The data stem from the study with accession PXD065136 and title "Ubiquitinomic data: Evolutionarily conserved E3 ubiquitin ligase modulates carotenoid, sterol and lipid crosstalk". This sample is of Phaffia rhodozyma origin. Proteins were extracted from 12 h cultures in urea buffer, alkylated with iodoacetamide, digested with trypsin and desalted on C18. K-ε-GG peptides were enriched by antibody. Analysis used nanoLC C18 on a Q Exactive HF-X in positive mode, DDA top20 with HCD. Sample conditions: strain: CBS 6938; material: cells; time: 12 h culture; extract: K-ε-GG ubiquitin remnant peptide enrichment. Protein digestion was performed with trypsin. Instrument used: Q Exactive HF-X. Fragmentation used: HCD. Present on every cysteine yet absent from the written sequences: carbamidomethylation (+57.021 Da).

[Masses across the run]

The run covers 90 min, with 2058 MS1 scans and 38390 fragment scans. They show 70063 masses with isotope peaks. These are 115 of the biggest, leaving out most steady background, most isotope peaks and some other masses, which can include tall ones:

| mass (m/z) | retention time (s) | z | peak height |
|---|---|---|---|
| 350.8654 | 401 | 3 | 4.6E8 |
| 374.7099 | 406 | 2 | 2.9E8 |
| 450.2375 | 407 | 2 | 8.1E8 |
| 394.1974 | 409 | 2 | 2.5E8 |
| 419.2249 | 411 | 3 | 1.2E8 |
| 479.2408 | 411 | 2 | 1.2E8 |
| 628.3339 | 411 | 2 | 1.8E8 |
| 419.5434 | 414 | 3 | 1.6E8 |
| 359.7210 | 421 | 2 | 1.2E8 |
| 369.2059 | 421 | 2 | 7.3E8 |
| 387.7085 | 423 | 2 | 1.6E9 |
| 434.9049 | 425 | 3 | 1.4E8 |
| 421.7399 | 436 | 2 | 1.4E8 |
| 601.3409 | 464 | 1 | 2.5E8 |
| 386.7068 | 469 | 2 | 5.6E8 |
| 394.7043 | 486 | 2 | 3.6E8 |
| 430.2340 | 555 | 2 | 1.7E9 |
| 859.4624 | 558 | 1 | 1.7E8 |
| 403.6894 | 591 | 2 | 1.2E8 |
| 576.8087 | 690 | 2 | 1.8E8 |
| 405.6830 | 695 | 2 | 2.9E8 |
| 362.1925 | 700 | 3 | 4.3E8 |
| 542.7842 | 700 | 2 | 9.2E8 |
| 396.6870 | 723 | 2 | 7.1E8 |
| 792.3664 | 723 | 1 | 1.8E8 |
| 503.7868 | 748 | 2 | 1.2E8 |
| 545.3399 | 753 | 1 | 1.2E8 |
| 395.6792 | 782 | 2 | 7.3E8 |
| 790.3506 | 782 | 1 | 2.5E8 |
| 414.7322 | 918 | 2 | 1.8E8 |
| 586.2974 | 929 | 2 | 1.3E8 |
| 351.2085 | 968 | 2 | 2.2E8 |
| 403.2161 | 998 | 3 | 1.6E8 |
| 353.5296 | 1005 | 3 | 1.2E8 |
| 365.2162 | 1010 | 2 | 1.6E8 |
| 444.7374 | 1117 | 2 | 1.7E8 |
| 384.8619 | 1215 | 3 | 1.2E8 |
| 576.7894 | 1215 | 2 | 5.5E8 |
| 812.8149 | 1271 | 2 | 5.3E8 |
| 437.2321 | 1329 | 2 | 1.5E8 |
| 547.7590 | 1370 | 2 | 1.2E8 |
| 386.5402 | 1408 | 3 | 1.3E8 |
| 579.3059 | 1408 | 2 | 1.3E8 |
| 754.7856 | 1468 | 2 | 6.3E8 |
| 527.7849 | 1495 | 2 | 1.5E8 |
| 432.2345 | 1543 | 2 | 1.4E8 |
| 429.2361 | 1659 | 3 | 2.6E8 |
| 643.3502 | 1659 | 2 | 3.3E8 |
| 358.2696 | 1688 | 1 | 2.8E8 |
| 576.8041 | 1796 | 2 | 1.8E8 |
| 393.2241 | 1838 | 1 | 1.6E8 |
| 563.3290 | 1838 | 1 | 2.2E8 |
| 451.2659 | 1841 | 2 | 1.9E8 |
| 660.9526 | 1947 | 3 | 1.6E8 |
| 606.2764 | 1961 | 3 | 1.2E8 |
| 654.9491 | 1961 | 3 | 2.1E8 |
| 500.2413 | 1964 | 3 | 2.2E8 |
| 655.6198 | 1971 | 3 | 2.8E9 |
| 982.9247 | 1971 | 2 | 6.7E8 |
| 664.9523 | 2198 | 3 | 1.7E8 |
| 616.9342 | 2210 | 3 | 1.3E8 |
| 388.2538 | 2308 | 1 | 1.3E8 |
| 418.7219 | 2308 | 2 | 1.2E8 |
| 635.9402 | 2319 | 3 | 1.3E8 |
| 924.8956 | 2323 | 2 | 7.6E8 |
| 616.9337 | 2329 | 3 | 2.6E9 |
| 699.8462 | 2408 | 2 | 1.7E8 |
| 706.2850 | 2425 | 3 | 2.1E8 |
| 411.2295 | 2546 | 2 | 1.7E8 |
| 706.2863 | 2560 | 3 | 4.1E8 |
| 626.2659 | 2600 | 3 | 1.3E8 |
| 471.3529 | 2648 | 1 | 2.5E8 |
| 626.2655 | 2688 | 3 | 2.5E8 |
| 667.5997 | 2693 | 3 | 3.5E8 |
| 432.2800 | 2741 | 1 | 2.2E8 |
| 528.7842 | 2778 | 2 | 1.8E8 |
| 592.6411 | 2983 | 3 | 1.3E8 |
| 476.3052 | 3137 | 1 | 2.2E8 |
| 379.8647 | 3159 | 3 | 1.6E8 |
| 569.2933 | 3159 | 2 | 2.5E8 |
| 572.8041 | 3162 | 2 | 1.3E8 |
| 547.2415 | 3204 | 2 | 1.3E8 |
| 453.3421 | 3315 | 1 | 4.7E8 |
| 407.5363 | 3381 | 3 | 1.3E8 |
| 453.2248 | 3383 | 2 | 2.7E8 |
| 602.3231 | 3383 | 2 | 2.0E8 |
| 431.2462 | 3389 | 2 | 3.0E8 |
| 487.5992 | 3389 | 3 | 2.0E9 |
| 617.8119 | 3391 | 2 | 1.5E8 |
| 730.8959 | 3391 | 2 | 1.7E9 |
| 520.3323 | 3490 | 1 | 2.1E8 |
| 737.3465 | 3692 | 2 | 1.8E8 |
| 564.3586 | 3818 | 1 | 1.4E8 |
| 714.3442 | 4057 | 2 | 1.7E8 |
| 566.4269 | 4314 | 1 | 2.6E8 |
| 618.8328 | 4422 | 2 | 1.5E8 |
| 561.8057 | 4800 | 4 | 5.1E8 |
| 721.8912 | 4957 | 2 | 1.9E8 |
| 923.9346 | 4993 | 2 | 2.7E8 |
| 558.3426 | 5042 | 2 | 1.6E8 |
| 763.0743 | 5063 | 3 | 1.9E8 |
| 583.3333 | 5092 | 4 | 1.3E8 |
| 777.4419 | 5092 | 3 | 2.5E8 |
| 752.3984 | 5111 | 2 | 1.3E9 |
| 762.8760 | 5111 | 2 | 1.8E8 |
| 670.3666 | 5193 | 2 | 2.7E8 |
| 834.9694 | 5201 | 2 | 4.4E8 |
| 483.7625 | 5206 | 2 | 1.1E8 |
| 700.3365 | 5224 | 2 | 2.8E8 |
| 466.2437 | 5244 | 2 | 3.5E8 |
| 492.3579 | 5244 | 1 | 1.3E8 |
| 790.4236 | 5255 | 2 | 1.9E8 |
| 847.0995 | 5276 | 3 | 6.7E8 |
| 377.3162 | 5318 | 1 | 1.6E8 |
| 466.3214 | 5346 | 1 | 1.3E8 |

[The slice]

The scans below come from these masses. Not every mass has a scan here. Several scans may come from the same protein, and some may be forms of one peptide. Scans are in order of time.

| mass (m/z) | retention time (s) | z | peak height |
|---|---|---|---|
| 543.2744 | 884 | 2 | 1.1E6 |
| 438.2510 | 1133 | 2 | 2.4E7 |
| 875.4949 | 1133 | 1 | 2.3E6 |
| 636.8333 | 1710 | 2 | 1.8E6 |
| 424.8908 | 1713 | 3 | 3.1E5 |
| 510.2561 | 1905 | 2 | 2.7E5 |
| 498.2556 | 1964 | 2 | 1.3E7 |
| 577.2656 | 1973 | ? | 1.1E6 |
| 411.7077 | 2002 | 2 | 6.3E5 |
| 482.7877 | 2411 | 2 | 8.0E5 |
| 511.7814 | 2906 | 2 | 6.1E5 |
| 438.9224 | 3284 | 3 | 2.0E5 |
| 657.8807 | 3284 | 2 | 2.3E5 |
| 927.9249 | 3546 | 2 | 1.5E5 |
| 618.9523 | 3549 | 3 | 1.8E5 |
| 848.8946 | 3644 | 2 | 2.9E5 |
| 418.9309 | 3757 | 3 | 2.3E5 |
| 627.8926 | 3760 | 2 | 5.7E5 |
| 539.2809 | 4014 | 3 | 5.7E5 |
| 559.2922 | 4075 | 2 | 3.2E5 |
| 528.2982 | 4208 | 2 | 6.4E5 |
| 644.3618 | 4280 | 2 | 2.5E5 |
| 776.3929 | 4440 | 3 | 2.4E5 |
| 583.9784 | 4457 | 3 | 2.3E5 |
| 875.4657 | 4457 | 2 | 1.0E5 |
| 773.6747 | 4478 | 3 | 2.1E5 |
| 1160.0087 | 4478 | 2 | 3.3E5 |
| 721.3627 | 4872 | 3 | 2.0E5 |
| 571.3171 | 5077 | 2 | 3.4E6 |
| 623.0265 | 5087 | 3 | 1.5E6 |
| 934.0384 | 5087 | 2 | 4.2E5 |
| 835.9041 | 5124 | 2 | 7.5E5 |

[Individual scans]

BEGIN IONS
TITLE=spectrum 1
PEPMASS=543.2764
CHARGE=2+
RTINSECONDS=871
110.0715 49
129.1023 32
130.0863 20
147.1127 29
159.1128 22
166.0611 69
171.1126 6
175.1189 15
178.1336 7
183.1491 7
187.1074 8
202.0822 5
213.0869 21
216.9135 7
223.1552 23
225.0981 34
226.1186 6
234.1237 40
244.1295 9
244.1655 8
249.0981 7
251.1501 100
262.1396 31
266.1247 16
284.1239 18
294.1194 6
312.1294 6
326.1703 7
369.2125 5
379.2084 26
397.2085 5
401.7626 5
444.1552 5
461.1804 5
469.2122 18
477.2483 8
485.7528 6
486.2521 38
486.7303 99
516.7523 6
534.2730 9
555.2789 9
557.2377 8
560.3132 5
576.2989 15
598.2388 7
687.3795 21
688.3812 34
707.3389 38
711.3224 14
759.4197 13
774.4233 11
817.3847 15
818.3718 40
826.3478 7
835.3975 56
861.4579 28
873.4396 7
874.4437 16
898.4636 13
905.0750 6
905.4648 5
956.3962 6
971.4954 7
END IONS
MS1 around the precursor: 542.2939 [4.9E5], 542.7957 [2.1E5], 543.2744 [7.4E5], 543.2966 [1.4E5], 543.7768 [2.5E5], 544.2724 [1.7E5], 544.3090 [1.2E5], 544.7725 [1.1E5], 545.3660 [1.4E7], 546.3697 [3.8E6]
Candidate: IHQMSNIDK, probability 99%
Ions assigned: y_1 +K at 147.1127, y_2 +D at 262.1396, y_5 +SNI at 576.2989, y_6 +M at 707.3389, y_7 +Q at 835.3975, y_8²⁺ +H at 486.7303, b_2 +IH at 251.1501, b_3 +Q at 379.2084, b_6 +MSN at 711.3224, y_1-H2O at 129.1023, y_1-NH3 at 130.0863, y_2-H2O at 244.1295, y_7-H2O at 817.3847, y_7-NH3 at 818.3718, a_2 at 223.1552, precursor-H2O²⁺ at 534.2730, SN internal at 202.0822, HQ internal at 266.1247, QMSN internal at 461.1804, imm H at 110.0715

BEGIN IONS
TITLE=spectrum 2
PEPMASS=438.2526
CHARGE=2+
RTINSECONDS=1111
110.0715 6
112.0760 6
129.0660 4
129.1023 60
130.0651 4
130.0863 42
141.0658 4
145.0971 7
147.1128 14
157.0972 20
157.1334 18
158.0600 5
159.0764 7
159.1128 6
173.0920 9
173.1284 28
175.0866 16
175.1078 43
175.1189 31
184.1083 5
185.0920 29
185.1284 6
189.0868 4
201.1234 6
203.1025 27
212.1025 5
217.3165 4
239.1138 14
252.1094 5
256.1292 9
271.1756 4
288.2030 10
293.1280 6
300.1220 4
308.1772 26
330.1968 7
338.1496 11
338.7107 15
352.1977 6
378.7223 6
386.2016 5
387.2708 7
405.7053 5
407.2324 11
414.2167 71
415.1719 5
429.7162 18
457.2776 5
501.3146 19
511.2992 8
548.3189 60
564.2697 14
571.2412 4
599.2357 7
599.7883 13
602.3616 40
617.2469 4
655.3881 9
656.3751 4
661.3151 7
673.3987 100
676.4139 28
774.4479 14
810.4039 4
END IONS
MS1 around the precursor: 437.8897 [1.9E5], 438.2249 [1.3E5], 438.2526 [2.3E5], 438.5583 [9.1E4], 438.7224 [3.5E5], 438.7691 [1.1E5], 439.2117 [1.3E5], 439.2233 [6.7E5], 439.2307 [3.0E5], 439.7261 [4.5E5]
Candidate: TTATNVIR, probability 99%
Ions assigned: y_1 +R at 175.1189, y_2 +I at 288.2030, y_3 +V at 387.2708, y_4 +N at 501.3146, y_5 +T at 602.3616, y_6 +A at 673.3987, y_7 +T at 774.4479, b_2 +TT at 203.1025, y_2-NH3 at 271.1756, y_6-H2O at 655.3881, y_6-NH3 at 656.3751, y_7-H2O²⁺ at 378.7223, b_2-H2O at 185.0920, b_3-H2O at 256.1292, a_2 at 175.1078, ATNV internal at 386.2016

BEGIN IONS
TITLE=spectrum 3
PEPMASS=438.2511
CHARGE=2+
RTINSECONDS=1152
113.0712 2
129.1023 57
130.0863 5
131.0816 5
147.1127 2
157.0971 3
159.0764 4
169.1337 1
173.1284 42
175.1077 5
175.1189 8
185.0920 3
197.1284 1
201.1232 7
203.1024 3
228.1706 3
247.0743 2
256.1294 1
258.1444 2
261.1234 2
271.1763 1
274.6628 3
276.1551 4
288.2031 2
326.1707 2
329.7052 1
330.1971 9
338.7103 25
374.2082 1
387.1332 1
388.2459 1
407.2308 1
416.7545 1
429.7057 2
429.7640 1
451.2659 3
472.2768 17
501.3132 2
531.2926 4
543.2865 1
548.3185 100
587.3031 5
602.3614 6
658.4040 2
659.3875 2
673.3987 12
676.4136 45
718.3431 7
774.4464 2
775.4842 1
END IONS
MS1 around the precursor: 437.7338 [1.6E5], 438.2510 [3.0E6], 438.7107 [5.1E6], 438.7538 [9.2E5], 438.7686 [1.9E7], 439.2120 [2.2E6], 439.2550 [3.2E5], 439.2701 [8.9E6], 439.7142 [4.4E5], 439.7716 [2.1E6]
Same precursor as scan 2. The peaks in common include scan 2's b_2, y_1, y_2, y_4, y_5, y_6 and y_7.
Candidate: TTATNVIR, probability 90%
Ions assigned: y_1 +R at 175.1189, y_2 +I at 288.2031, y_4 +NV at 501.3132, y_5 +T at 602.3614, y_6 +A at 673.3987, y_7 +T at 774.4464, b_2 +TT at 203.1024, y_2-NH3 at 271.1763, b_2-H2O at 185.0920, b_3-H2O at 256.1294, a_2 at 175.1077

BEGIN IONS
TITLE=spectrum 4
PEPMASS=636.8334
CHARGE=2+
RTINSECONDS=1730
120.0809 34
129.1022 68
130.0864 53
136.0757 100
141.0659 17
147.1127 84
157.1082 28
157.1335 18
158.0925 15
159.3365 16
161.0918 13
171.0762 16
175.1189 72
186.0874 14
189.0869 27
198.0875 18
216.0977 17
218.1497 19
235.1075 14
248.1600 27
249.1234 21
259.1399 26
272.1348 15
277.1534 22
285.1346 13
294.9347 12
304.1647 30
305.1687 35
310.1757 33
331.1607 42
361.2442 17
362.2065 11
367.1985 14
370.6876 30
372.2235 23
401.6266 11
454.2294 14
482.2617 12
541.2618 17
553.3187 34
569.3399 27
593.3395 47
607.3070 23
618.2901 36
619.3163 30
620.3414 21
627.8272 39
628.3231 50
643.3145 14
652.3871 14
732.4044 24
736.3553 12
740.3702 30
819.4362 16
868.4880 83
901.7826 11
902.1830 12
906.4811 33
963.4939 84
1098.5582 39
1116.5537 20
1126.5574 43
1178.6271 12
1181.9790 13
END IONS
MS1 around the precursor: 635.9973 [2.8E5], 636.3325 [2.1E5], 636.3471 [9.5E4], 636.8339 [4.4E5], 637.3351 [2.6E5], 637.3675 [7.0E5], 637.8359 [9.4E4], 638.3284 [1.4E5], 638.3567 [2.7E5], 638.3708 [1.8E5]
Candidate: RPTTYISSGYK, probability 99%
Ions assigned: y_1 +K at 147.1127, y_2 +Y at 310.1757, y_3 +G at 367.1985, y_4 +S at 454.2294, y_5 +S at 541.2618, y_10 at 1116.5537, b_5 at 619.3163, b_6 +I at 732.4044, b_7 +S at 819.4362, b_9 +SG at 963.4939, b_10 +Y at 1126.5574, y_1-H2O at 129.1022, y_1-NH3 at 130.0864, y_10-H2O at 1098.5582, precursor-H2O²⁺ at 627.8272, precursor-NH3²⁺ at 628.3231, imm Y at 136.0757

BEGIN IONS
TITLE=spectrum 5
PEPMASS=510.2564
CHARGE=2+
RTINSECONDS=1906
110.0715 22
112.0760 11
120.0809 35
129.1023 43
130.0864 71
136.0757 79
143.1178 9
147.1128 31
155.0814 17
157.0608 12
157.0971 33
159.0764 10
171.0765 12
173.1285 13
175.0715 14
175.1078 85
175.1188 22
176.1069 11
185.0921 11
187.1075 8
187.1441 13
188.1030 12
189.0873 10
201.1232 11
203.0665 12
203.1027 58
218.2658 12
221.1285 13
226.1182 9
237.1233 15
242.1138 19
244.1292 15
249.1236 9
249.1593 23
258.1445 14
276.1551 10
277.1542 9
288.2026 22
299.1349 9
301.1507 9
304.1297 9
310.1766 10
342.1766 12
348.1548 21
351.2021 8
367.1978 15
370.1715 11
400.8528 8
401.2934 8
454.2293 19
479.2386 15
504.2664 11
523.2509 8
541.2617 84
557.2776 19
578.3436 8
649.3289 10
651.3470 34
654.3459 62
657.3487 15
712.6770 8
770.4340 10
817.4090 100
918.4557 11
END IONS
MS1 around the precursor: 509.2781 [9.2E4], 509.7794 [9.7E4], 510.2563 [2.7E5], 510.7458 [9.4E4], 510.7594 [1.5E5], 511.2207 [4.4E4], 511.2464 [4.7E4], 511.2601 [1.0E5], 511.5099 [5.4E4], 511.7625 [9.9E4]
Relative to scan 4, the neutral mass is about 253.15 Da lighter. Recurring here: scan 4's y_1, y_2, y_3, y_4 and y_5.
Candidate: TTYISSGYK, probability 99%
Ions assigned: y_1 +K at 147.1128, y_2 +Y at 310.1766, y_3 +G at 367.1978, y_4 +S at 454.2293, y_5 +S at 541.2617, y_6 +I at 654.3459, y_7 +Y at 817.4090, y_8 +T at 918.4557, b_2 +TT at 203.1027, y_1-H2O at 129.1023, y_1-NH3 at 130.0864, y_5-H2O at 523.2509, b_2-H2O at 185.0921, b_3-H2O at 348.1548, a_2 at 175.1078, SS-H2O internal at 157.0608, IS-CO internal at 173.1285, SS internal at 175.0715, IS internal at 201.1232, YI-CO internal at 249.1593, YI internal at 277.1542, imm Y at 136.0757

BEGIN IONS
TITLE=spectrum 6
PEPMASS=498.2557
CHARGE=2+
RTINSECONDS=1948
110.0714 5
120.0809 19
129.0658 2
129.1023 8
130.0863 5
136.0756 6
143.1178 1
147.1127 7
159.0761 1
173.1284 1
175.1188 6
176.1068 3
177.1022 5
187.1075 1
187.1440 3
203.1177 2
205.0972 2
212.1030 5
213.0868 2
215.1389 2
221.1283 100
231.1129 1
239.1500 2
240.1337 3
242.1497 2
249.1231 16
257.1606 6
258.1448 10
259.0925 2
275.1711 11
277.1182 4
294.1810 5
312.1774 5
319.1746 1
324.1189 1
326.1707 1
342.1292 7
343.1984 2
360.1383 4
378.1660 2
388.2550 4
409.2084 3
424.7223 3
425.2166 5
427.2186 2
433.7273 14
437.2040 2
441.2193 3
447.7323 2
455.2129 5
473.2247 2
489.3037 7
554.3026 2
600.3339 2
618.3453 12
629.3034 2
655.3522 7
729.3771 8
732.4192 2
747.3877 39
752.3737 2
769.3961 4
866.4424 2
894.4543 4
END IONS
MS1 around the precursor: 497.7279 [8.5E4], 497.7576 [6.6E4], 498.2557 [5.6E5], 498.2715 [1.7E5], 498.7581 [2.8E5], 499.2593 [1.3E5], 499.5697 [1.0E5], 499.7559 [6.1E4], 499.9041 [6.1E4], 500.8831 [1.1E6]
Candidate: TFEETIQK, probability 99%
Ions assigned: y_1 +K at 147.1127, y_2 +Q at 275.1711, y_3 +I at 388.2550, y_4 +T at 489.3037, y_5 +E at 618.3453, y_6 +E at 747.3877, y_7 +F at 894.4543, y_7²⁺ at 447.7323, b_2 +TF at 249.1231, b_3 +E at 378.1660, y_1-H2O at 129.1023, y_1-NH3 at 130.0863, y_2-H2O at 257.1606, y_2-NH3 at 258.1448, y_5-H2O at 600.3339, y_6-H2O at 729.3771, b_2-H2O at 231.1129, a_2 at 221.1283, TI-CO internal at 187.1440, TI internal at 215.1389, IQ internal at 242.1497, EE internal at 259.0925, FE internal at 277.1182, EET-H2O internal at 342.1292, TIQ internal at 343.1984, EET internal at 360.1383, EETI internal at 473.2247, imm F at 120.0809

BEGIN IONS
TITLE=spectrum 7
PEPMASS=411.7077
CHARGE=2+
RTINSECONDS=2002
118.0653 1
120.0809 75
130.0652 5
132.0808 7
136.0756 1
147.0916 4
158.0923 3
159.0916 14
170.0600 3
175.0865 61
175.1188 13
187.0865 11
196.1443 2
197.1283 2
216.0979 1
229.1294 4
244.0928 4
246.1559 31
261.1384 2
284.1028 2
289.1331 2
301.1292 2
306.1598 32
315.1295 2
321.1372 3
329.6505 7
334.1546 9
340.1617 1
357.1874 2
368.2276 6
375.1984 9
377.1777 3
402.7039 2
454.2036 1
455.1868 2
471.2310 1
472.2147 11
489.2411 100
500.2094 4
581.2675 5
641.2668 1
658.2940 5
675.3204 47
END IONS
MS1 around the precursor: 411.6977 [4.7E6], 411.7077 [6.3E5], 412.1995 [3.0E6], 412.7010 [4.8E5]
Candidate: QLGFSDR, probability 30%
Ions assigned: y_1 +R at 175.1188, y_3 +SD at 377.1777, y_5 +GF at 581.2675, y_1-NH3 at 158.0923, precursor-H2O²⁺ at 402.7039, imm F at 120.0809

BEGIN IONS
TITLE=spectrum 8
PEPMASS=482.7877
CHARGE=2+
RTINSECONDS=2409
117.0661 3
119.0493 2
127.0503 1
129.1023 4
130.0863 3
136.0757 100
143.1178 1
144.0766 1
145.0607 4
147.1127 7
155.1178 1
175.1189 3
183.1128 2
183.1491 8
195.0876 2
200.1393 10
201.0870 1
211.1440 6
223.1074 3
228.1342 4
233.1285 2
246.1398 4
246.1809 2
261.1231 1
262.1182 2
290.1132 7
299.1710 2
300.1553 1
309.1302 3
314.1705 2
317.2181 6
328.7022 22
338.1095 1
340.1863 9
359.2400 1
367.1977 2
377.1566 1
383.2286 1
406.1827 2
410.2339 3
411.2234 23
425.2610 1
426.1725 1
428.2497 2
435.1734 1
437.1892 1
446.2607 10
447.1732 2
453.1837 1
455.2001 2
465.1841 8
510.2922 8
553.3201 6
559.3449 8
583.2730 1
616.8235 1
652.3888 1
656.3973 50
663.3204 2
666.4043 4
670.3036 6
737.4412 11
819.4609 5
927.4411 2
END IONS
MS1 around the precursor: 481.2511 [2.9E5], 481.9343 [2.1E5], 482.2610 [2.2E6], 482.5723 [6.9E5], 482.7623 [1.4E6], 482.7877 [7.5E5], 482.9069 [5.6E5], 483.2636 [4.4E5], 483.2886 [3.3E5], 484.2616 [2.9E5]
Candidate: NIALQLHR, probability 65%
Ions assigned: y_1 +R at 175.1189, y_3 +LH at 425.2610, y_4 +Q at 553.3201, y_5 +L at 666.4043, y_6 +A at 737.4412, b_2 +NI at 228.1342, b_3 +A at 299.1710, a_2 at 200.1393

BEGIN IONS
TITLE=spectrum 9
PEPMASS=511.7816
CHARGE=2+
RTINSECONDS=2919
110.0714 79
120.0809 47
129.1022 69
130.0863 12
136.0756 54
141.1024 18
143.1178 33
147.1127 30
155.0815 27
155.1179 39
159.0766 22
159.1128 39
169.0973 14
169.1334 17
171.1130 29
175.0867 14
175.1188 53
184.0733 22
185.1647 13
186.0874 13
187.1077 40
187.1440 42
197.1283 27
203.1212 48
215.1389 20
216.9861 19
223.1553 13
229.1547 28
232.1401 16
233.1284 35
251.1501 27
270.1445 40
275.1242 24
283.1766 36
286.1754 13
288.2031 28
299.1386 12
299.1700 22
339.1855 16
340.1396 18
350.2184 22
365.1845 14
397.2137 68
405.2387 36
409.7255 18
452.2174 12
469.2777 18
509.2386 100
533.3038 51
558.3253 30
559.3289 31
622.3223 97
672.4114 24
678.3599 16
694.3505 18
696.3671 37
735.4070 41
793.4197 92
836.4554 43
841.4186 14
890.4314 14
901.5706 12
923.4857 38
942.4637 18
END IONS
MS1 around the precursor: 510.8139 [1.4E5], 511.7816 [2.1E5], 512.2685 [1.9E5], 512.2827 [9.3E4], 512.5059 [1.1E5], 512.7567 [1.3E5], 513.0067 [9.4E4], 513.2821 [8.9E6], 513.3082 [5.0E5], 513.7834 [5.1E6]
Candidate: VSTLLGSSMK, probability 99%
Ions assigned: y_1 +K at 147.1127, y_3 +SM at 365.1845, y_4 +S at 452.2174, y_5 +G at 509.2386, y_6 +L at 622.3223, y_7 +L at 735.4070, y_8 +T at 836.4554, y_9 +S at 923.4857, b_2 +VS at 187.1077, y_1-H2O at 129.1022, y_1-NH3 at 130.0863, y_8-H2O²⁺ at 409.7255, b_2-H2O at 169.0973, b_3-H2O at 270.1445, a_2 at 159.1128

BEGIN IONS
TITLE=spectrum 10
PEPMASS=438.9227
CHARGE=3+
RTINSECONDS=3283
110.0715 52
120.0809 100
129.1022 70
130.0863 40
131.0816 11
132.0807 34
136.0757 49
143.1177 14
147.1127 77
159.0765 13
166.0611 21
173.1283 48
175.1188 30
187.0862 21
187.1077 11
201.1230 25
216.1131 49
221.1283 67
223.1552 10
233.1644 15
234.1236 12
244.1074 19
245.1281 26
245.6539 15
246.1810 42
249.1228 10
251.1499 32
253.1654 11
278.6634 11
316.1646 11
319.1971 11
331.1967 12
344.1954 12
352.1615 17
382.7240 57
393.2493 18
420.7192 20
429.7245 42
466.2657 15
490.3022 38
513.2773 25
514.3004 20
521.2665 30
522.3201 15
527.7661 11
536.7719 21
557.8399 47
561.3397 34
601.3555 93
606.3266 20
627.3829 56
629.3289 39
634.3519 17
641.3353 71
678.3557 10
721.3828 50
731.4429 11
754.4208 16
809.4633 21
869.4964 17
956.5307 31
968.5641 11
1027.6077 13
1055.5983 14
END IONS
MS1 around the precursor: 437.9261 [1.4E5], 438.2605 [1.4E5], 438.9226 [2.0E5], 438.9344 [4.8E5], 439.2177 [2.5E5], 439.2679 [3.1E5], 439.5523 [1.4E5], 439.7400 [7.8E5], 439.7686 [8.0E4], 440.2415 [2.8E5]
Candidate: LRQDAGIAPFVK, probability 99%
Ions assigned: y_1 +K at 147.1127, y_2 +V at 246.1810, y_3 +F at 393.2493, y_4 +P at 490.3022, y_4²⁺ at 245.6539, y_5 +A at 561.3397, y_7 +GI at 731.4429, b_4 at 513.2773, b_6 +AG at 641.3353, b_7 +I at 754.4208, y_1-H2O at 129.1022, y_1-NH3 at 130.0863, b_2-NH3 at 253.1654, APF internal at 316.1646, PFV internal at 344.1954, imm F at 120.0809

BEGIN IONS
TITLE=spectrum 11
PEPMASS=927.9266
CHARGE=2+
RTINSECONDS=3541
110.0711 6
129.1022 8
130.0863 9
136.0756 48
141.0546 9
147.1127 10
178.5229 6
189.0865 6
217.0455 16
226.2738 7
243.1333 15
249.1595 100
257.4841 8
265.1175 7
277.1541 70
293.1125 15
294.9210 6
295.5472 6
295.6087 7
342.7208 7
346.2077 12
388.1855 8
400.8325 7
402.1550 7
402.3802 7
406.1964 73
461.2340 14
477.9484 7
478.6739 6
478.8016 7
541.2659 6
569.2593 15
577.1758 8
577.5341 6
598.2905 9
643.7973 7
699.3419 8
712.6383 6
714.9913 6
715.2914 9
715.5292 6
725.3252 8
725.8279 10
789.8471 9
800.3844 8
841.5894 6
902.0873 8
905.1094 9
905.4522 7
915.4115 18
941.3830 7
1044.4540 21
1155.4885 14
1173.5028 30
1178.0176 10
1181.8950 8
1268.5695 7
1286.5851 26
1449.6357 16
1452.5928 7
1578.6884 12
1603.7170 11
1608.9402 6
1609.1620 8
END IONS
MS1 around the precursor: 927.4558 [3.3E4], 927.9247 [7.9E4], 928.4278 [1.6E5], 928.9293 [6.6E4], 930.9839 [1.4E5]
Candidate: YLEYLEEDTTHDAQK, probability 99%
Ions assigned: y_1 +K at 147.1127, y_3 +AQ at 346.2077, y_4 +D at 461.2340, y_5 +H at 598.2905, y_6 +T at 699.3419, y_7 +T at 800.3844, y_8 +D at 915.4115, y_9 +E at 1044.4540, y_10 +E at 1173.5028, y_11 +L at 1286.5851, y_11²⁺ at 643.7973, y_12 +Y at 1449.6357, y_12²⁺ at 725.3252, y_13 +E at 1578.6884, y_13²⁺ at 789.8471, b_2 +YL at 277.1541, b_3 +E at 406.1964, b_4 +Y at 569.2593, y_1-H2O at 129.1022, y_1-NH3 at 130.0863, y_10-H2O at 1155.4885, y_11-H2O at 1268.5695, b_3-H2O at 388.1855, a_2 at 249.1595, a_4 at 541.2659, LE internal at 243.1333, EY-CO internal at 265.1175, EY internal at 293.1125, imm H at 110.0711, imm Y at 136.0756, y_12²⁺ isotope at 725.8279

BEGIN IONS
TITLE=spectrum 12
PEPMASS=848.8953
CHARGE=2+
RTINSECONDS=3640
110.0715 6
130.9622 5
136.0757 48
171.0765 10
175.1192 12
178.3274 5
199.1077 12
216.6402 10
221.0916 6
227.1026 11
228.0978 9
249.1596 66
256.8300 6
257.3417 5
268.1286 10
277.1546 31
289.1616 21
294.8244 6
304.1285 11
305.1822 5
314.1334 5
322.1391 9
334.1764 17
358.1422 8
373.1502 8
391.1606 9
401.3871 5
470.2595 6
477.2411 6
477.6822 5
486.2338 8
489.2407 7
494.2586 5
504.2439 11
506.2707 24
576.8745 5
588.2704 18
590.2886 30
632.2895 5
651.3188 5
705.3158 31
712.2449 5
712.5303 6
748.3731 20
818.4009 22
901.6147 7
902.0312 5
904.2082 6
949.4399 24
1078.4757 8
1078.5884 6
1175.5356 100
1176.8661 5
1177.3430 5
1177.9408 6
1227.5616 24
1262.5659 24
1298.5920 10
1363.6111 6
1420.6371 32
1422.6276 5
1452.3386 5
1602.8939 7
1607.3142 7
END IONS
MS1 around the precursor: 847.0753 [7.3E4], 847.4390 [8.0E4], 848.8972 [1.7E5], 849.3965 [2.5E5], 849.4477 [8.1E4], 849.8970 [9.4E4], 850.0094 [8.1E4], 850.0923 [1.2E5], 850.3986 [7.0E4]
Candidate: IYGTSPEMIDTAENR, probability 99%
Ions assigned: y_1 +R at 175.1192, y_2 +N at 289.1616, y_4 +AE at 489.2407, y_5 +T at 590.2886, y_6 +D at 705.3158, y_7 +I at 818.4009, y_8 +M at 949.4399, y_9 +E at 1078.4757, y_10 +P at 1175.5356, y_10²⁺ at 588.2704, y_11 +S at 1262.5659, y_12 +T at 1363.6111, y_13 +G at 1420.6371, b_2 +IY at 277.1546, b_3 +G at 334.1764, b_5-H2O at 504.2439, a_2 at 249.1596, PE-CO internal at 199.1077, YG internal at 221.0916, PE internal at 227.1026, YGT-H2O internal at 304.1285, SPE internal at 314.1334, YGT internal at 322.1391, PEM internal at 358.1422, imm Y at 136.0757

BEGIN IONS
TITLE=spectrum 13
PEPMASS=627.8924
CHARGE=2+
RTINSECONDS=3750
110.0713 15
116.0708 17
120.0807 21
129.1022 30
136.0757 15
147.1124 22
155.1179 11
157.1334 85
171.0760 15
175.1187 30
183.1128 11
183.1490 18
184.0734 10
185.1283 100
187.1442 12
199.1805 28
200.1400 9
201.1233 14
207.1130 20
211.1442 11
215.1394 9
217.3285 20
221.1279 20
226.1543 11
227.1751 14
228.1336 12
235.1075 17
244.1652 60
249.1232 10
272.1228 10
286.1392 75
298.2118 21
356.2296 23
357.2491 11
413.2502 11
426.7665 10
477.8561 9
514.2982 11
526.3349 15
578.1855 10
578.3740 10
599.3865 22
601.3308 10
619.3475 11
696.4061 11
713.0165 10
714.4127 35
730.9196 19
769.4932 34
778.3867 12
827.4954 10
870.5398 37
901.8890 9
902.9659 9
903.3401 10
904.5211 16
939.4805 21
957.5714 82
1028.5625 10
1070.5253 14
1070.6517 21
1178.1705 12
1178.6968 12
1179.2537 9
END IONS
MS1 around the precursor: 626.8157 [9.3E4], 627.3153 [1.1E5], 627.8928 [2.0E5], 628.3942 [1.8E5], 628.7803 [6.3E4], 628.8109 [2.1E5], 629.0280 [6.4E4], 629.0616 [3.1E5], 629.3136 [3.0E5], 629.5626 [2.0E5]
Candidate: ALISTGIK(gg)IPK, probability 99%
Ions assigned: y_1 +K at 147.1124, y_2 +P at 244.1652, y_3 +I at 357.2491, y_4 +K(gg) at 599.3865, y_6 +GI at 769.4932, y_7 +T at 870.5398, y_8 +S at 957.5714, y_9 +I at 1070.6517, b_2 +AL at 185.1283, b_3 +I at 298.2118, y_1-H2O at 129.1022, y_2-H2O at 226.1543, y_7-H2O²⁺ at 426.7665, a_2 at 157.1334, GIK(gg) internal at 413.2502, TGIK(gg) internal at 514.2982, GIK(gg)I internal at 526.3349

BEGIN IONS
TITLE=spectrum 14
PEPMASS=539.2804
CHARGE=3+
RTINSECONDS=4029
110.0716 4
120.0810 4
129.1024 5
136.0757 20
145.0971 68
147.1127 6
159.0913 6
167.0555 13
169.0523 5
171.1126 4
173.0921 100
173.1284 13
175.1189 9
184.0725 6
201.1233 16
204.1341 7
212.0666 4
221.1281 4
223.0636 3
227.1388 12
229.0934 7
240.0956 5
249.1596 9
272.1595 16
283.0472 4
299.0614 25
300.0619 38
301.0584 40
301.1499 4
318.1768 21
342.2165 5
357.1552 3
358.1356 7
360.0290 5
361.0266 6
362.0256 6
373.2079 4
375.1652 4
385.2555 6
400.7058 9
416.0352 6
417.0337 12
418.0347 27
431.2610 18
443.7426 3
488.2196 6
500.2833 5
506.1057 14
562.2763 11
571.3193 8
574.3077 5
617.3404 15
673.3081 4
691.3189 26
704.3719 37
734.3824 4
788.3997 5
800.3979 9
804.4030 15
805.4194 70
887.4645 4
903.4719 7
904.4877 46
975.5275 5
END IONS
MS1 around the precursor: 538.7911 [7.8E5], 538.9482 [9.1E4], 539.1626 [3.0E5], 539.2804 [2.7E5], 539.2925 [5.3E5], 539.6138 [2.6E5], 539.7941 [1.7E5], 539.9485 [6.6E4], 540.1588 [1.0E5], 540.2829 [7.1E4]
Candidate: NNEIK(gg)VIECNLR, probability 90%
Ions assigned: y_1 +R at 175.1189, y_4 +CNL at 562.2763, y_5 +E at 691.3189, y_6 +I at 804.4030, y_7 +V at 903.4719, b_2 +NN at 229.0934, b_3 +E at 358.1356, y_5-H2O at 673.3081, b_2-NH3 at 212.0666

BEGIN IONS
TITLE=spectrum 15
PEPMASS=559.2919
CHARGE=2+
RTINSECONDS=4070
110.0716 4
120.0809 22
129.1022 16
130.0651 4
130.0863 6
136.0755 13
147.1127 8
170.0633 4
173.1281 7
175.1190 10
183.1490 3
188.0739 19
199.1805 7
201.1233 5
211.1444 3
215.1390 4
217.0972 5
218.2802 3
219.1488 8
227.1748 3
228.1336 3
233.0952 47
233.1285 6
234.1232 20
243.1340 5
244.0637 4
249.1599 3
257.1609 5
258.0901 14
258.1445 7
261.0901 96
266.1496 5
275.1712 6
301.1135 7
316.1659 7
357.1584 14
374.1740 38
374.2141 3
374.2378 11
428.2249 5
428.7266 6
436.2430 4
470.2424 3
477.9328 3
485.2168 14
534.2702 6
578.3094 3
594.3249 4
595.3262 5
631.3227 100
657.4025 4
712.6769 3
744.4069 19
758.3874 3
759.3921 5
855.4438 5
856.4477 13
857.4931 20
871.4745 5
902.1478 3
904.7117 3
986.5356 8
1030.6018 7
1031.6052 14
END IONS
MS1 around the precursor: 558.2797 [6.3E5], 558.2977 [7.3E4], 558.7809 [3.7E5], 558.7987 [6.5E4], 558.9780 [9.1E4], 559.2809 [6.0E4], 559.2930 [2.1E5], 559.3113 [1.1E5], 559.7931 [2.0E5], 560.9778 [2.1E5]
Candidate: MELLPCVQK, probability 99%
Ions assigned: y_1 +K at 147.1127, y_2 +Q at 275.1712, y_3 +V at 374.2378, y_4 +C at 534.2702, y_5 +P at 631.3227, y_5²⁺ at 316.1659, y_6 +L at 744.4069, y_7 +L at 857.4931, y_8 +E at 986.5356, b_2 +ME at 261.0901, b_3 +L at 374.1740, y_1-H2O at 129.1022, y_1-NH3 at 130.0863, y_2-H2O at 257.1609, y_2-NH3 at 258.1445, a_2 at 233.0952, LP-CO internal at 183.1490, LL-CO internal at 199.1805, LP internal at 211.1444, EL-CO internal at 215.1390, LL internal at 227.1748, VQ internal at 228.1336, EL internal at 243.1340, PC internal at 258.0901, PCV internal at 357.1584, LPCV internal at 470.2424, PCVQ internal at 485.2168

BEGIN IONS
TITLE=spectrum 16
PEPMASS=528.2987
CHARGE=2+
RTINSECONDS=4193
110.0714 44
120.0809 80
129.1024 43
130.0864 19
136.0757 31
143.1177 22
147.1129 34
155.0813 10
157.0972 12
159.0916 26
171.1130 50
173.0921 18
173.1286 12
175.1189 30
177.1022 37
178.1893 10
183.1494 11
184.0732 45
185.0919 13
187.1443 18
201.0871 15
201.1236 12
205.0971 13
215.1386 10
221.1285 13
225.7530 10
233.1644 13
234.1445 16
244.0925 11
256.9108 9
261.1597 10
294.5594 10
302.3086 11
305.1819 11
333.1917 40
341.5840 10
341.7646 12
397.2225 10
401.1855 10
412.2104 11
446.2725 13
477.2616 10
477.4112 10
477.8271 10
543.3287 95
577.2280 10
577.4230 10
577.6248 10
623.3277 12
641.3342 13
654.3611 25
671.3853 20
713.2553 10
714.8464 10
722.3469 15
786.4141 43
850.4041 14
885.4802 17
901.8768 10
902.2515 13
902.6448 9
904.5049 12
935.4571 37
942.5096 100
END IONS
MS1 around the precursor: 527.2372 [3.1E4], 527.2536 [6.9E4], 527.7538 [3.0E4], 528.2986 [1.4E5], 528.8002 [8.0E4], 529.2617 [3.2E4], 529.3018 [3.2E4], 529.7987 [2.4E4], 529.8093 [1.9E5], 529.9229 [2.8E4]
Candidate: IGVDQPLWK, probability 99%
Ions assigned: y_1 +K at 147.1129, y_2 +W at 333.1917, y_3 +L at 446.2725, y_4 +P at 543.3287, y_5 +Q at 671.3853, y_6 +D at 786.4141, y_7 +V at 885.4802, y_8 +G at 942.5096, b_2 +IG at 171.1130, y_1-H2O at 129.1024, y_1-NH3 at 130.0864, y_5-NH3 at 654.3611, a_2 at 143.1177, PLW internal at 397.2225, imm W at 159.0916

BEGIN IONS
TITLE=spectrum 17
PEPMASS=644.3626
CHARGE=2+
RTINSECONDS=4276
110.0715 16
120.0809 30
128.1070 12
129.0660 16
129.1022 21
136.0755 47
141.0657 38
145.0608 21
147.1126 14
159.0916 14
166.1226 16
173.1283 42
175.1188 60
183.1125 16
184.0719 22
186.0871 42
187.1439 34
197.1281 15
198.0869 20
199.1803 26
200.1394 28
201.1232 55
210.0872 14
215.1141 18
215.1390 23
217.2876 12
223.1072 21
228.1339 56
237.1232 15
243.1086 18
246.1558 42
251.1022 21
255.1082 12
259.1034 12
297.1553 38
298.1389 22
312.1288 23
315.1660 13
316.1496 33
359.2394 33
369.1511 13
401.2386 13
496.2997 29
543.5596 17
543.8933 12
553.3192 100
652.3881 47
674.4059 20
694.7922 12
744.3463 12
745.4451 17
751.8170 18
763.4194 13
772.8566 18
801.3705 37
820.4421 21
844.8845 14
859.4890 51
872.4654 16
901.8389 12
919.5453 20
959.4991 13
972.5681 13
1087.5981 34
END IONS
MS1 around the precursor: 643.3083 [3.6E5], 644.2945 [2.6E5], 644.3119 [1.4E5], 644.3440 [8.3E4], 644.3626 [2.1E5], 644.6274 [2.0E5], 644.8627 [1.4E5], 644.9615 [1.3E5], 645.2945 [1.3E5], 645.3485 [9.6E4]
Candidate: VTDINAIELATK, probability 99%
Ions assigned: y_1 +K at 147.1126, y_6 at 674.4059, y_7 +A at 745.4451, y_8 +N at 859.4890, y_9 +I at 972.5681, y_10 +D at 1087.5981, b_2 +VT at 201.1232, b_3 +D at 316.1496, y_1-H2O at 129.1022, b_2-H2O at 183.1125, b_3-H2O at 298.1389, a_2 at 173.1283

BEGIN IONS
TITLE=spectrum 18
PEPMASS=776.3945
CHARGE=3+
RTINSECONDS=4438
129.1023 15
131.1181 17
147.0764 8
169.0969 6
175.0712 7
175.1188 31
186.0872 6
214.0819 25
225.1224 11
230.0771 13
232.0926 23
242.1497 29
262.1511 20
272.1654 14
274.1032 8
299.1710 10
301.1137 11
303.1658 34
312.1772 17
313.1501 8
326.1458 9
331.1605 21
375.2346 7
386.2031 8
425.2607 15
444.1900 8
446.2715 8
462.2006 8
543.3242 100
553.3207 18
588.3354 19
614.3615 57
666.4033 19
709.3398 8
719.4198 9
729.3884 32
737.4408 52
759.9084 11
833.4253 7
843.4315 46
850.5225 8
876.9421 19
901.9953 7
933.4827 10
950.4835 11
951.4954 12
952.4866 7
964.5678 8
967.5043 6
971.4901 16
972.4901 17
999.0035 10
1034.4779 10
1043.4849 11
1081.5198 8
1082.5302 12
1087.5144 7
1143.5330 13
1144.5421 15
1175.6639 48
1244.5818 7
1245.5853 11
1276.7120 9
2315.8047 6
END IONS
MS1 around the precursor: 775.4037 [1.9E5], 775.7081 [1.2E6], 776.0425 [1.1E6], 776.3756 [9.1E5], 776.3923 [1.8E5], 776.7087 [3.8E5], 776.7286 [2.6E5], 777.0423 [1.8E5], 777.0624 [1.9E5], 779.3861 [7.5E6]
Candidate: SSGVMLSM(ox)GGQTPNNIALQLHR, probability 99%
Ions assigned: y_1 +R at 175.1188, y_2 +H at 312.1772, y_3 +L at 425.2607, y_4 +Q at 553.3207, y_5 +L at 666.4033, y_6 +A at 737.4408, y_7 +I at 850.5225, y_8 +N at 964.5678, y_10 +PN at 1175.6639, y_10²⁺ at 588.3354, y_11 +T at 1276.7120, y_14²⁺ +GGQ at 759.9084, y_15²⁺ +M(ox) at 833.4253, y_16²⁺ +S at 876.9421, y_17²⁺ +L at 933.4827, y_18²⁺ +M at 999.0035, b_2 +SS at 175.0712, b_3 +G at 232.0926, b_4 +V at 331.1605, b_5 +M at 462.2006, b_3-H2O at 214.0819, b_4-H2O at 313.1501, b_5-H2O at 444.1900, a_2 at 147.0764, a_4 at 303.1658, PNN internal at 326.1458
Probable co-eluting peptide: IQGLGHLCAMTGDGANDAPALSR/3 at m/z 775.71, with b_2 at 242.1497, y_2 at 262.1511, b_3 at 299.1710, y_3 at 375.2346, y_4 at 446.2715, y_5 at 543.3242, y_6 at 614.3615, b_7 at 719.4198, y_7 at 729.3884, y_8 at 843.4315, b_9 at 950.4835, y_10 at 971.4901, b_10 at 1081.5198, y_12 at 1143.5330, y_13 at 1244.5818

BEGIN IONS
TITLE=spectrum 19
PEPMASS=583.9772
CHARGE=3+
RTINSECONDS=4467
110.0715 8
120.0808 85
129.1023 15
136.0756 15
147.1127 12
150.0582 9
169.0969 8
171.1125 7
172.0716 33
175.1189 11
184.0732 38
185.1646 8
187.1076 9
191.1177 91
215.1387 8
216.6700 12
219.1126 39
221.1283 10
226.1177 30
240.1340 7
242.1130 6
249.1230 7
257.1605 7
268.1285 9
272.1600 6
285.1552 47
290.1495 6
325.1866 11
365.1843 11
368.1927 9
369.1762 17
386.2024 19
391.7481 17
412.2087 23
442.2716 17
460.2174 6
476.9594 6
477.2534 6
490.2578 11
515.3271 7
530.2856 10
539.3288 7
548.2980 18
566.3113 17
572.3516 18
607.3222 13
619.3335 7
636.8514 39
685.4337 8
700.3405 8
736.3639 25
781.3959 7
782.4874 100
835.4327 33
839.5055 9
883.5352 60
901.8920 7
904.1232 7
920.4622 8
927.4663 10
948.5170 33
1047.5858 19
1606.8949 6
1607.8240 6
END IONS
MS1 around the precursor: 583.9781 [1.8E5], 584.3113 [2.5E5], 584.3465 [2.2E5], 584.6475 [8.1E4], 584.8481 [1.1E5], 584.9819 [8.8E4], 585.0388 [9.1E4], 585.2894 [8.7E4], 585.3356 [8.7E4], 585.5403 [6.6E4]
Candidate: AFATSPQVLVEK(gg)SMK, probability 99%
Ions assigned: y_1 +K at 147.1127, y_3 +SM at 365.1843, y_4 +K(gg) at 607.3222, y_5 +E at 736.3639, y_6 +V at 835.4327, y_7 +L at 948.5170, y_8 +V at 1047.5858, y_10²⁺ +PQ at 636.8514, b_2 +AF at 219.1126, b_3 +A at 290.1495, y_1-H2O at 129.1023, b_5-H2O at 460.2174, a_2 at 191.1177, PQV internal at 325.1866, imm F at 120.0808
Probable co-eluting peptide: NGITPLGGLVAR/2 at m/z 584.35, with b_2 at 172.0716, y_1 at 175.1189, b_3 at 285.1552, b_4 at 386.2024, y_5 at 515.3271, y_6 at 572.3516, y_7 at 685.4337, y_8 at 782.4874, y_9 at 883.5352

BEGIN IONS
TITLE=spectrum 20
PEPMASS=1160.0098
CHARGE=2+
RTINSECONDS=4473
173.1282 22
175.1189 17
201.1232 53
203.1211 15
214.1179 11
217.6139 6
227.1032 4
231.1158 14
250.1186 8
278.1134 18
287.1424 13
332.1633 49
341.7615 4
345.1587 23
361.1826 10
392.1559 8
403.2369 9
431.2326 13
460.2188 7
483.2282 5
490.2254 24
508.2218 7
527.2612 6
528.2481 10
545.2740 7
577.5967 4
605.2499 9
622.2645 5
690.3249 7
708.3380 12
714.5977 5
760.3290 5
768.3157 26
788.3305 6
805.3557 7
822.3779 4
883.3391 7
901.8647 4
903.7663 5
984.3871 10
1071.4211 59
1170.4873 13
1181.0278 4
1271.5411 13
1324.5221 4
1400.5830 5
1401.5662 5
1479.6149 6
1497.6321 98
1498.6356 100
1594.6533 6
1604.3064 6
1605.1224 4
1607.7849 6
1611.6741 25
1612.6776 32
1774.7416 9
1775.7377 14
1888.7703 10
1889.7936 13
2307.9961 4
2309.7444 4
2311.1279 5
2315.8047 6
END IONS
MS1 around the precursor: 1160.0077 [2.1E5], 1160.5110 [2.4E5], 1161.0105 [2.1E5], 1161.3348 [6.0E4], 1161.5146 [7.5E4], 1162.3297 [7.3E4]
Candidate: TVMVNYNPETVSTDYDEADR, probability 99%
Ions assigned: y_1 +R at 175.1189, y_3 +AD at 361.1826, y_4 +E at 490.2254, y_5 +D at 605.2499, y_6 +Y at 768.3157, y_7 +D at 883.3391, y_8 +T at 984.3871, y_9 +S at 1071.4211, y_10 +V at 1170.4873, y_11 +T at 1271.5411, y_12 +E at 1400.5830, y_13 +P at 1497.6321, y_14 +N at 1611.6741, y_15 +Y at 1774.7416, y_16 +N at 1888.7703, b_2 +TV at 201.1232, b_3 +M at 332.1633, b_4 +V at 431.2326, b_5 +N at 545.2740, b_6 +Y at 708.3380, b_7 +N at 822.3779, y_13-H2O at 1479.6149, y_14-NH3 at 1594.6533, b_5-H2O at 527.2612, b_5-NH3 at 528.2481, b_6-H2O at 690.3249, b_7-NH3 at 805.3557, a_2 at 173.1282, a_4 at 403.2369, VM-CO internal at 203.1211, VN internal at 214.1179, PE internal at 227.1032, VM internal at 231.1158, NY-CO internal at 250.1186, NY internal at 278.1134, MVN internal at 345.1587, NYN internal at 392.1559, MVNY internal at 508.2218, y_13 isotope at 1498.6356, y_14 isotope at 1612.6776, y_15 isotope at 1775.7377

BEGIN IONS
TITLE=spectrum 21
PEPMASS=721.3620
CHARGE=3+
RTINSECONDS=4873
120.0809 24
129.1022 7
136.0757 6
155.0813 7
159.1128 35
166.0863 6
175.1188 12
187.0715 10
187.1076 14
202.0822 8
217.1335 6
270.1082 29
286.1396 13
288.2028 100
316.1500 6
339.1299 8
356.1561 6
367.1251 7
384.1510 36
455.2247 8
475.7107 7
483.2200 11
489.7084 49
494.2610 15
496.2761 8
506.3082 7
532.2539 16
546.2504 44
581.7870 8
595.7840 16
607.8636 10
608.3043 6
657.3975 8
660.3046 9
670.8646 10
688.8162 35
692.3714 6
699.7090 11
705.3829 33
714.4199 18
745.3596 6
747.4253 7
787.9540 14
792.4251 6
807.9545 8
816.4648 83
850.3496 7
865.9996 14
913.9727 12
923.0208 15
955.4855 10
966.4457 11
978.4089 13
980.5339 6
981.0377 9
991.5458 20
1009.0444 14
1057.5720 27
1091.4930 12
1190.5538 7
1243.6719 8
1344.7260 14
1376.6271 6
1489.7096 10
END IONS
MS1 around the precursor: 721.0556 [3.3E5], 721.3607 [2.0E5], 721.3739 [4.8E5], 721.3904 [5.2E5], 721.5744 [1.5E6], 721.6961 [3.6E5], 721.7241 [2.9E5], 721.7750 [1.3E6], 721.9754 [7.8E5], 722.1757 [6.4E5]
Candidate: HLGVVGECNIQYALNPYSK, probability 90%
Ions assigned: y_4 at 494.2610, y_5 +N at 608.3043, y_7 +AL at 792.4251, y_8 +Y at 955.4855, b_5 at 506.3082, b_7 +GE at 692.3714, b_9 +CN at 966.4457, y_1-H2O at 129.1022, b_11-NH3 at 1190.5538, b_11-NH3²⁺ at 595.7840, imm Y at 136.0757
Probable co-eluting peptide: SVEMHHEQLVEGLPGDNVGFNVKNVSVKDIRR/5 at m/z 721.37, with y_1 at 175.1188, b_2 at 187.1076, b_3 at 316.1500, b_7 at 850.3496, b_8 at 978.4089, b_9 at 1091.4930, b_12 at 1376.6271, b_13 at 1489.7096

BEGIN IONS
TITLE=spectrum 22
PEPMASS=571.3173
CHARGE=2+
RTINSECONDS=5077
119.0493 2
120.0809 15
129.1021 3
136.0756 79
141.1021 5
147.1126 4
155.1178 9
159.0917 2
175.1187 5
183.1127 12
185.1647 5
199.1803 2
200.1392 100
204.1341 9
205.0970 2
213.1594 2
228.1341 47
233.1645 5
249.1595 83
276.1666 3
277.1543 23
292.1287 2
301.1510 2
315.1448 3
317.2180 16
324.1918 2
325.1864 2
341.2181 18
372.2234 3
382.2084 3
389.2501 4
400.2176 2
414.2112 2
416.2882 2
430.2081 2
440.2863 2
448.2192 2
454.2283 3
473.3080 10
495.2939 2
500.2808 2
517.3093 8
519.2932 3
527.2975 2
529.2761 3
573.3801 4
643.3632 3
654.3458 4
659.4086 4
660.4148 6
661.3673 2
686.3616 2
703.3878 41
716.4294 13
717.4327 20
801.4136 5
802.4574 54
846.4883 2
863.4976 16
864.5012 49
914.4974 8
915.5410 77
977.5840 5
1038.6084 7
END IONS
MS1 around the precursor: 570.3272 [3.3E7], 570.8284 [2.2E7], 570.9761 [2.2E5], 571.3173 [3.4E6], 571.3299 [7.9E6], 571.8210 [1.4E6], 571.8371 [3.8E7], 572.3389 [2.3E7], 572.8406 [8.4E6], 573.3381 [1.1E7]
Candidate: NILFSIGSYK, probability 98%
Ions assigned: y_1 +K at 147.1126, y_4 +GSY at 454.2283, y_6 +SI at 654.3458, y_7 +F at 801.4136, y_8 +L at 914.4974, b_2 +NI at 228.1341, b_3 +L at 341.2181, y_1-H2O at 129.1021, b_3-NH3 at 324.1918, a_2 at 200.1392, imm F at 120.0809, imm Y at 136.0756
Probable co-eluting peptide: YLFGSVGVLGK/2 at m/z 570.33, with y_2 at 204.1341, b_2 at 277.1543, y_3 at 317.2180, y_4 at 416.2882, y_5 at 473.3080, y_7 at 659.4086, y_8 at 716.4294, y_9 at 863.4976

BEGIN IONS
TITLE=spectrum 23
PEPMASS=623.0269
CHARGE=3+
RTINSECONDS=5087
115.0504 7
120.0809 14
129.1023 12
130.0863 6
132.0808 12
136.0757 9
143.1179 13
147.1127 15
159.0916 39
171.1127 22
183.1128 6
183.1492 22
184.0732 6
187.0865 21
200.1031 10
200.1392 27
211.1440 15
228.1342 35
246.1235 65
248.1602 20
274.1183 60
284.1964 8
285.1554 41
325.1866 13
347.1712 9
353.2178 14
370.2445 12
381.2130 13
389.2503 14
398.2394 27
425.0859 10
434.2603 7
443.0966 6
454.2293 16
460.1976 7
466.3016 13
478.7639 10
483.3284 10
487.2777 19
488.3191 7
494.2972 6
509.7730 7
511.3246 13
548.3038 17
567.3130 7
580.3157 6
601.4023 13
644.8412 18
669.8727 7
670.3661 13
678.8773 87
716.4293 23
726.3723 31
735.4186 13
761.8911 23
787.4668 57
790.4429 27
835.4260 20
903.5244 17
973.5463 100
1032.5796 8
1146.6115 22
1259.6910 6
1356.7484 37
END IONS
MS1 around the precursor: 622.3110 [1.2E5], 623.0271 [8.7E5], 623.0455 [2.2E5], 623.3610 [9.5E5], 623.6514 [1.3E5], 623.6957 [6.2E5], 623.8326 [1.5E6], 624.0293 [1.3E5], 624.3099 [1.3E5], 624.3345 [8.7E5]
Candidate: LGLNIPLNEIK(gg)NSVTK, probability 99%
Ions assigned: y_1 +K at 147.1127, y_2 +T at 248.1602, y_4 +SV at 434.2603, y_5 +N at 548.3038, y_6 +K(gg) at 790.4429, y_7 +I at 903.5244, y_9 +NE at 1146.6115, y_10 +L at 1259.6910, y_11 +P at 1356.7484, y_11²⁺ at 678.8773, y_12²⁺ +I at 735.4186, b_2 +LG at 171.1127, b_3 +L at 284.1964, b_4 +N at 398.2394, b_5 +I at 511.3246, y_1-H2O at 129.1023, y_1-NH3 at 130.0863, y_11-H2O²⁺ at 669.8727, y_11-NH3²⁺ at 670.3661, b_4-NH3 at 381.2130, b_5-NH3 at 494.2972, a_2 at 143.1179, a_4 at 370.2445, a_5 at 483.3284, GLN internal at 285.1554, NIP internal at 325.1866, PLNE internal at 454.2293, PLNEI internal at 567.3130
Probable co-eluting peptide: SWWADLVGGKK/2 at m/z 623.83, with b_2 at 274.1183, y_4 at 389.2503, b_3 at 460.1976, y_5 at 488.3191, y_6 at 601.4023, y_7 at 716.4293, y_8 at 787.4668, y_9 at 973.5463

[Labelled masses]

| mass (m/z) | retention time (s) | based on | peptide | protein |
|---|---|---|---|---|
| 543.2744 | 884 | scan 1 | IHQMSNIDK | Ammonium-dependent carbamoyl phosphate synthetase (A0A0F7SR08) |
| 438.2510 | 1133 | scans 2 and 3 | TTATNVIR | Ammonium-dependent carbamoyl phosphate synthetase (A0A0F7SR08) |
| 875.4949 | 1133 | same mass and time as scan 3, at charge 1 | TTATNVIR | Ammonium-dependent carbamoyl phosphate synthetase (A0A0F7SR08) |
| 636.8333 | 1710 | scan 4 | RPTTYISSGYK | Ammonium-dependent carbamoyl phosphate synthetase (A0A0F7SR08) |
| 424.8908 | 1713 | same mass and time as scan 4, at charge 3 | RPTTYISSGYK | Ammonium-dependent carbamoyl phosphate synthetase (A0A0F7SR08) |
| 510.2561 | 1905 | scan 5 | TTYISSGYK | Ammonium-dependent carbamoyl phosphate synthetase (A0A0F7SR08) |
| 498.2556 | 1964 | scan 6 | TFEETIQK | Ammonium-dependent carbamoyl phosphate synthetase (A0A0F7SR08) |
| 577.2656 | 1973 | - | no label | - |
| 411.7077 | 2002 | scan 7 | QLGFSDR (only a guess) | Ammonium-dependent carbamoyl phosphate synthetase (A0A0F7SR08), if the peptide is right |
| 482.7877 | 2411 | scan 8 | NIALQLHR (uncertain) | Ammonium-dependent carbamoyl phosphate synthetase (A0A0F7SR08), if the peptide is right |
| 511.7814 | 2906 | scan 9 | VSTLLGSSMK | Ammonium-dependent carbamoyl phosphate synthetase (A0A0F7SR08) |
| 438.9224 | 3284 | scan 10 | LRQDAGIAPFVK | Ammonium-dependent carbamoyl phosphate synthetase (A0A0F7SR08) |
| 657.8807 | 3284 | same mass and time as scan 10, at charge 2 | LRQDAGIAPFVK | Ammonium-dependent carbamoyl phosphate synthetase (A0A0F7SR08) |
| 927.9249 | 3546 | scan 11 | YLEYLEEDTTHDAQK | Ammonium-dependent carbamoyl phosphate synthetase (A0A0F7SR08) |
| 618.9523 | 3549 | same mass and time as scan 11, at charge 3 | YLEYLEEDTTHDAQK | Ammonium-dependent carbamoyl phosphate synthetase (A0A0F7SR08) |
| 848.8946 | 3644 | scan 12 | IYGTSPEMIDTAENR | Ammonium-dependent carbamoyl phosphate synthetase (A0A0F7SR08) |
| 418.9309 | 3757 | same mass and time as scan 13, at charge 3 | ALISTGIK(gg)IPK | Ammonium-dependent carbamoyl phosphate synthetase (A0A0F7SR08) |
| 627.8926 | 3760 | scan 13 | ALISTGIK(gg)IPK | Ammonium-dependent carbamoyl phosphate synthetase (A0A0F7SR08) |
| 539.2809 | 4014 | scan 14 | NNEIK(gg)VIECNLR | Ammonium-dependent carbamoyl phosphate synthetase (A0A0F7SR08) |
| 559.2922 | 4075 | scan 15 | MELLPCVQK | Ammonium-dependent carbamoyl phosphate synthetase (A0A0F7SR08) |
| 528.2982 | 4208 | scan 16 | IGVDQPLWK | Ammonium-dependent carbamoyl phosphate synthetase (A0A0F7SR08) |
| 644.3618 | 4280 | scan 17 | VTDINAIELATK | Ammonium-dependent carbamoyl phosphate synthetase (A0A0F7SR08) |
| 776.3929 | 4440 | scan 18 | SSGVMLSM(ox)GGQTPNNIALQLHR | Ammonium-dependent carbamoyl phosphate synthetase (A0A0F7SR08) |
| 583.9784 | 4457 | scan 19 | AFATSPQVLVEK(gg)SMK | Ammonium-dependent carbamoyl phosphate synthetase (A0A0F7SR08) |
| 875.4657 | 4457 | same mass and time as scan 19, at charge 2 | AFATSPQVLVEK(gg)SMK | Ammonium-dependent carbamoyl phosphate synthetase (A0A0F7SR08) |
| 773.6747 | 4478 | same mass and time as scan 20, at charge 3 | TVMVNYNPETVSTDYDEADR | Ammonium-dependent carbamoyl phosphate synthetase (A0A0F7SR08) |
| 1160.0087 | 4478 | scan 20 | TVMVNYNPETVSTDYDEADR | Ammonium-dependent carbamoyl phosphate synthetase (A0A0F7SR08) |
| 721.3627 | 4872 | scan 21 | HLGVVGECNIQYALNPYSK | Ammonium-dependent carbamoyl phosphate synthetase (A0A0F7SR08) |
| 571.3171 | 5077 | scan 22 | NILFSIGSYK | Ammonium-dependent carbamoyl phosphate synthetase (A0A0F7SR08) |
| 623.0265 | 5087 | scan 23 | LGLNIPLNEIK(gg)NSVTK | Ammonium-dependent carbamoyl phosphate synthetase (A0A0F7SR08) |
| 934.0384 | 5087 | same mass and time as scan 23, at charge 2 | LGLNIPLNEIK(gg)NSVTK | Ammonium-dependent carbamoyl phosphate synthetase (A0A0F7SR08) |
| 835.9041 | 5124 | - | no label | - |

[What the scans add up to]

- Scans 1, 2, 3, 4, 5, 6, 9, 10, 11, 12, 13, 14, 15, 16, 17, 18, 19, 20, 21, 22 and 23: 20 peptides of Ammonium-dependent carbamoyl phosphate synthetase (A0A0F7SR08, Phaffia rhodozyma). These scans cover residues 743-757, 812-838, 871-886, 914-923, 934-941, 990-998, 1054-1065, 1133-1152, 1172-1193, 1198-1212, 1222-1230, 1371-1382, 1393-1404, 1467-1477, 1479-1488, 1491-1499, 1526-1540 and 1568-1578 of its 2335 residues. Scans 7 and 8 may belong here too.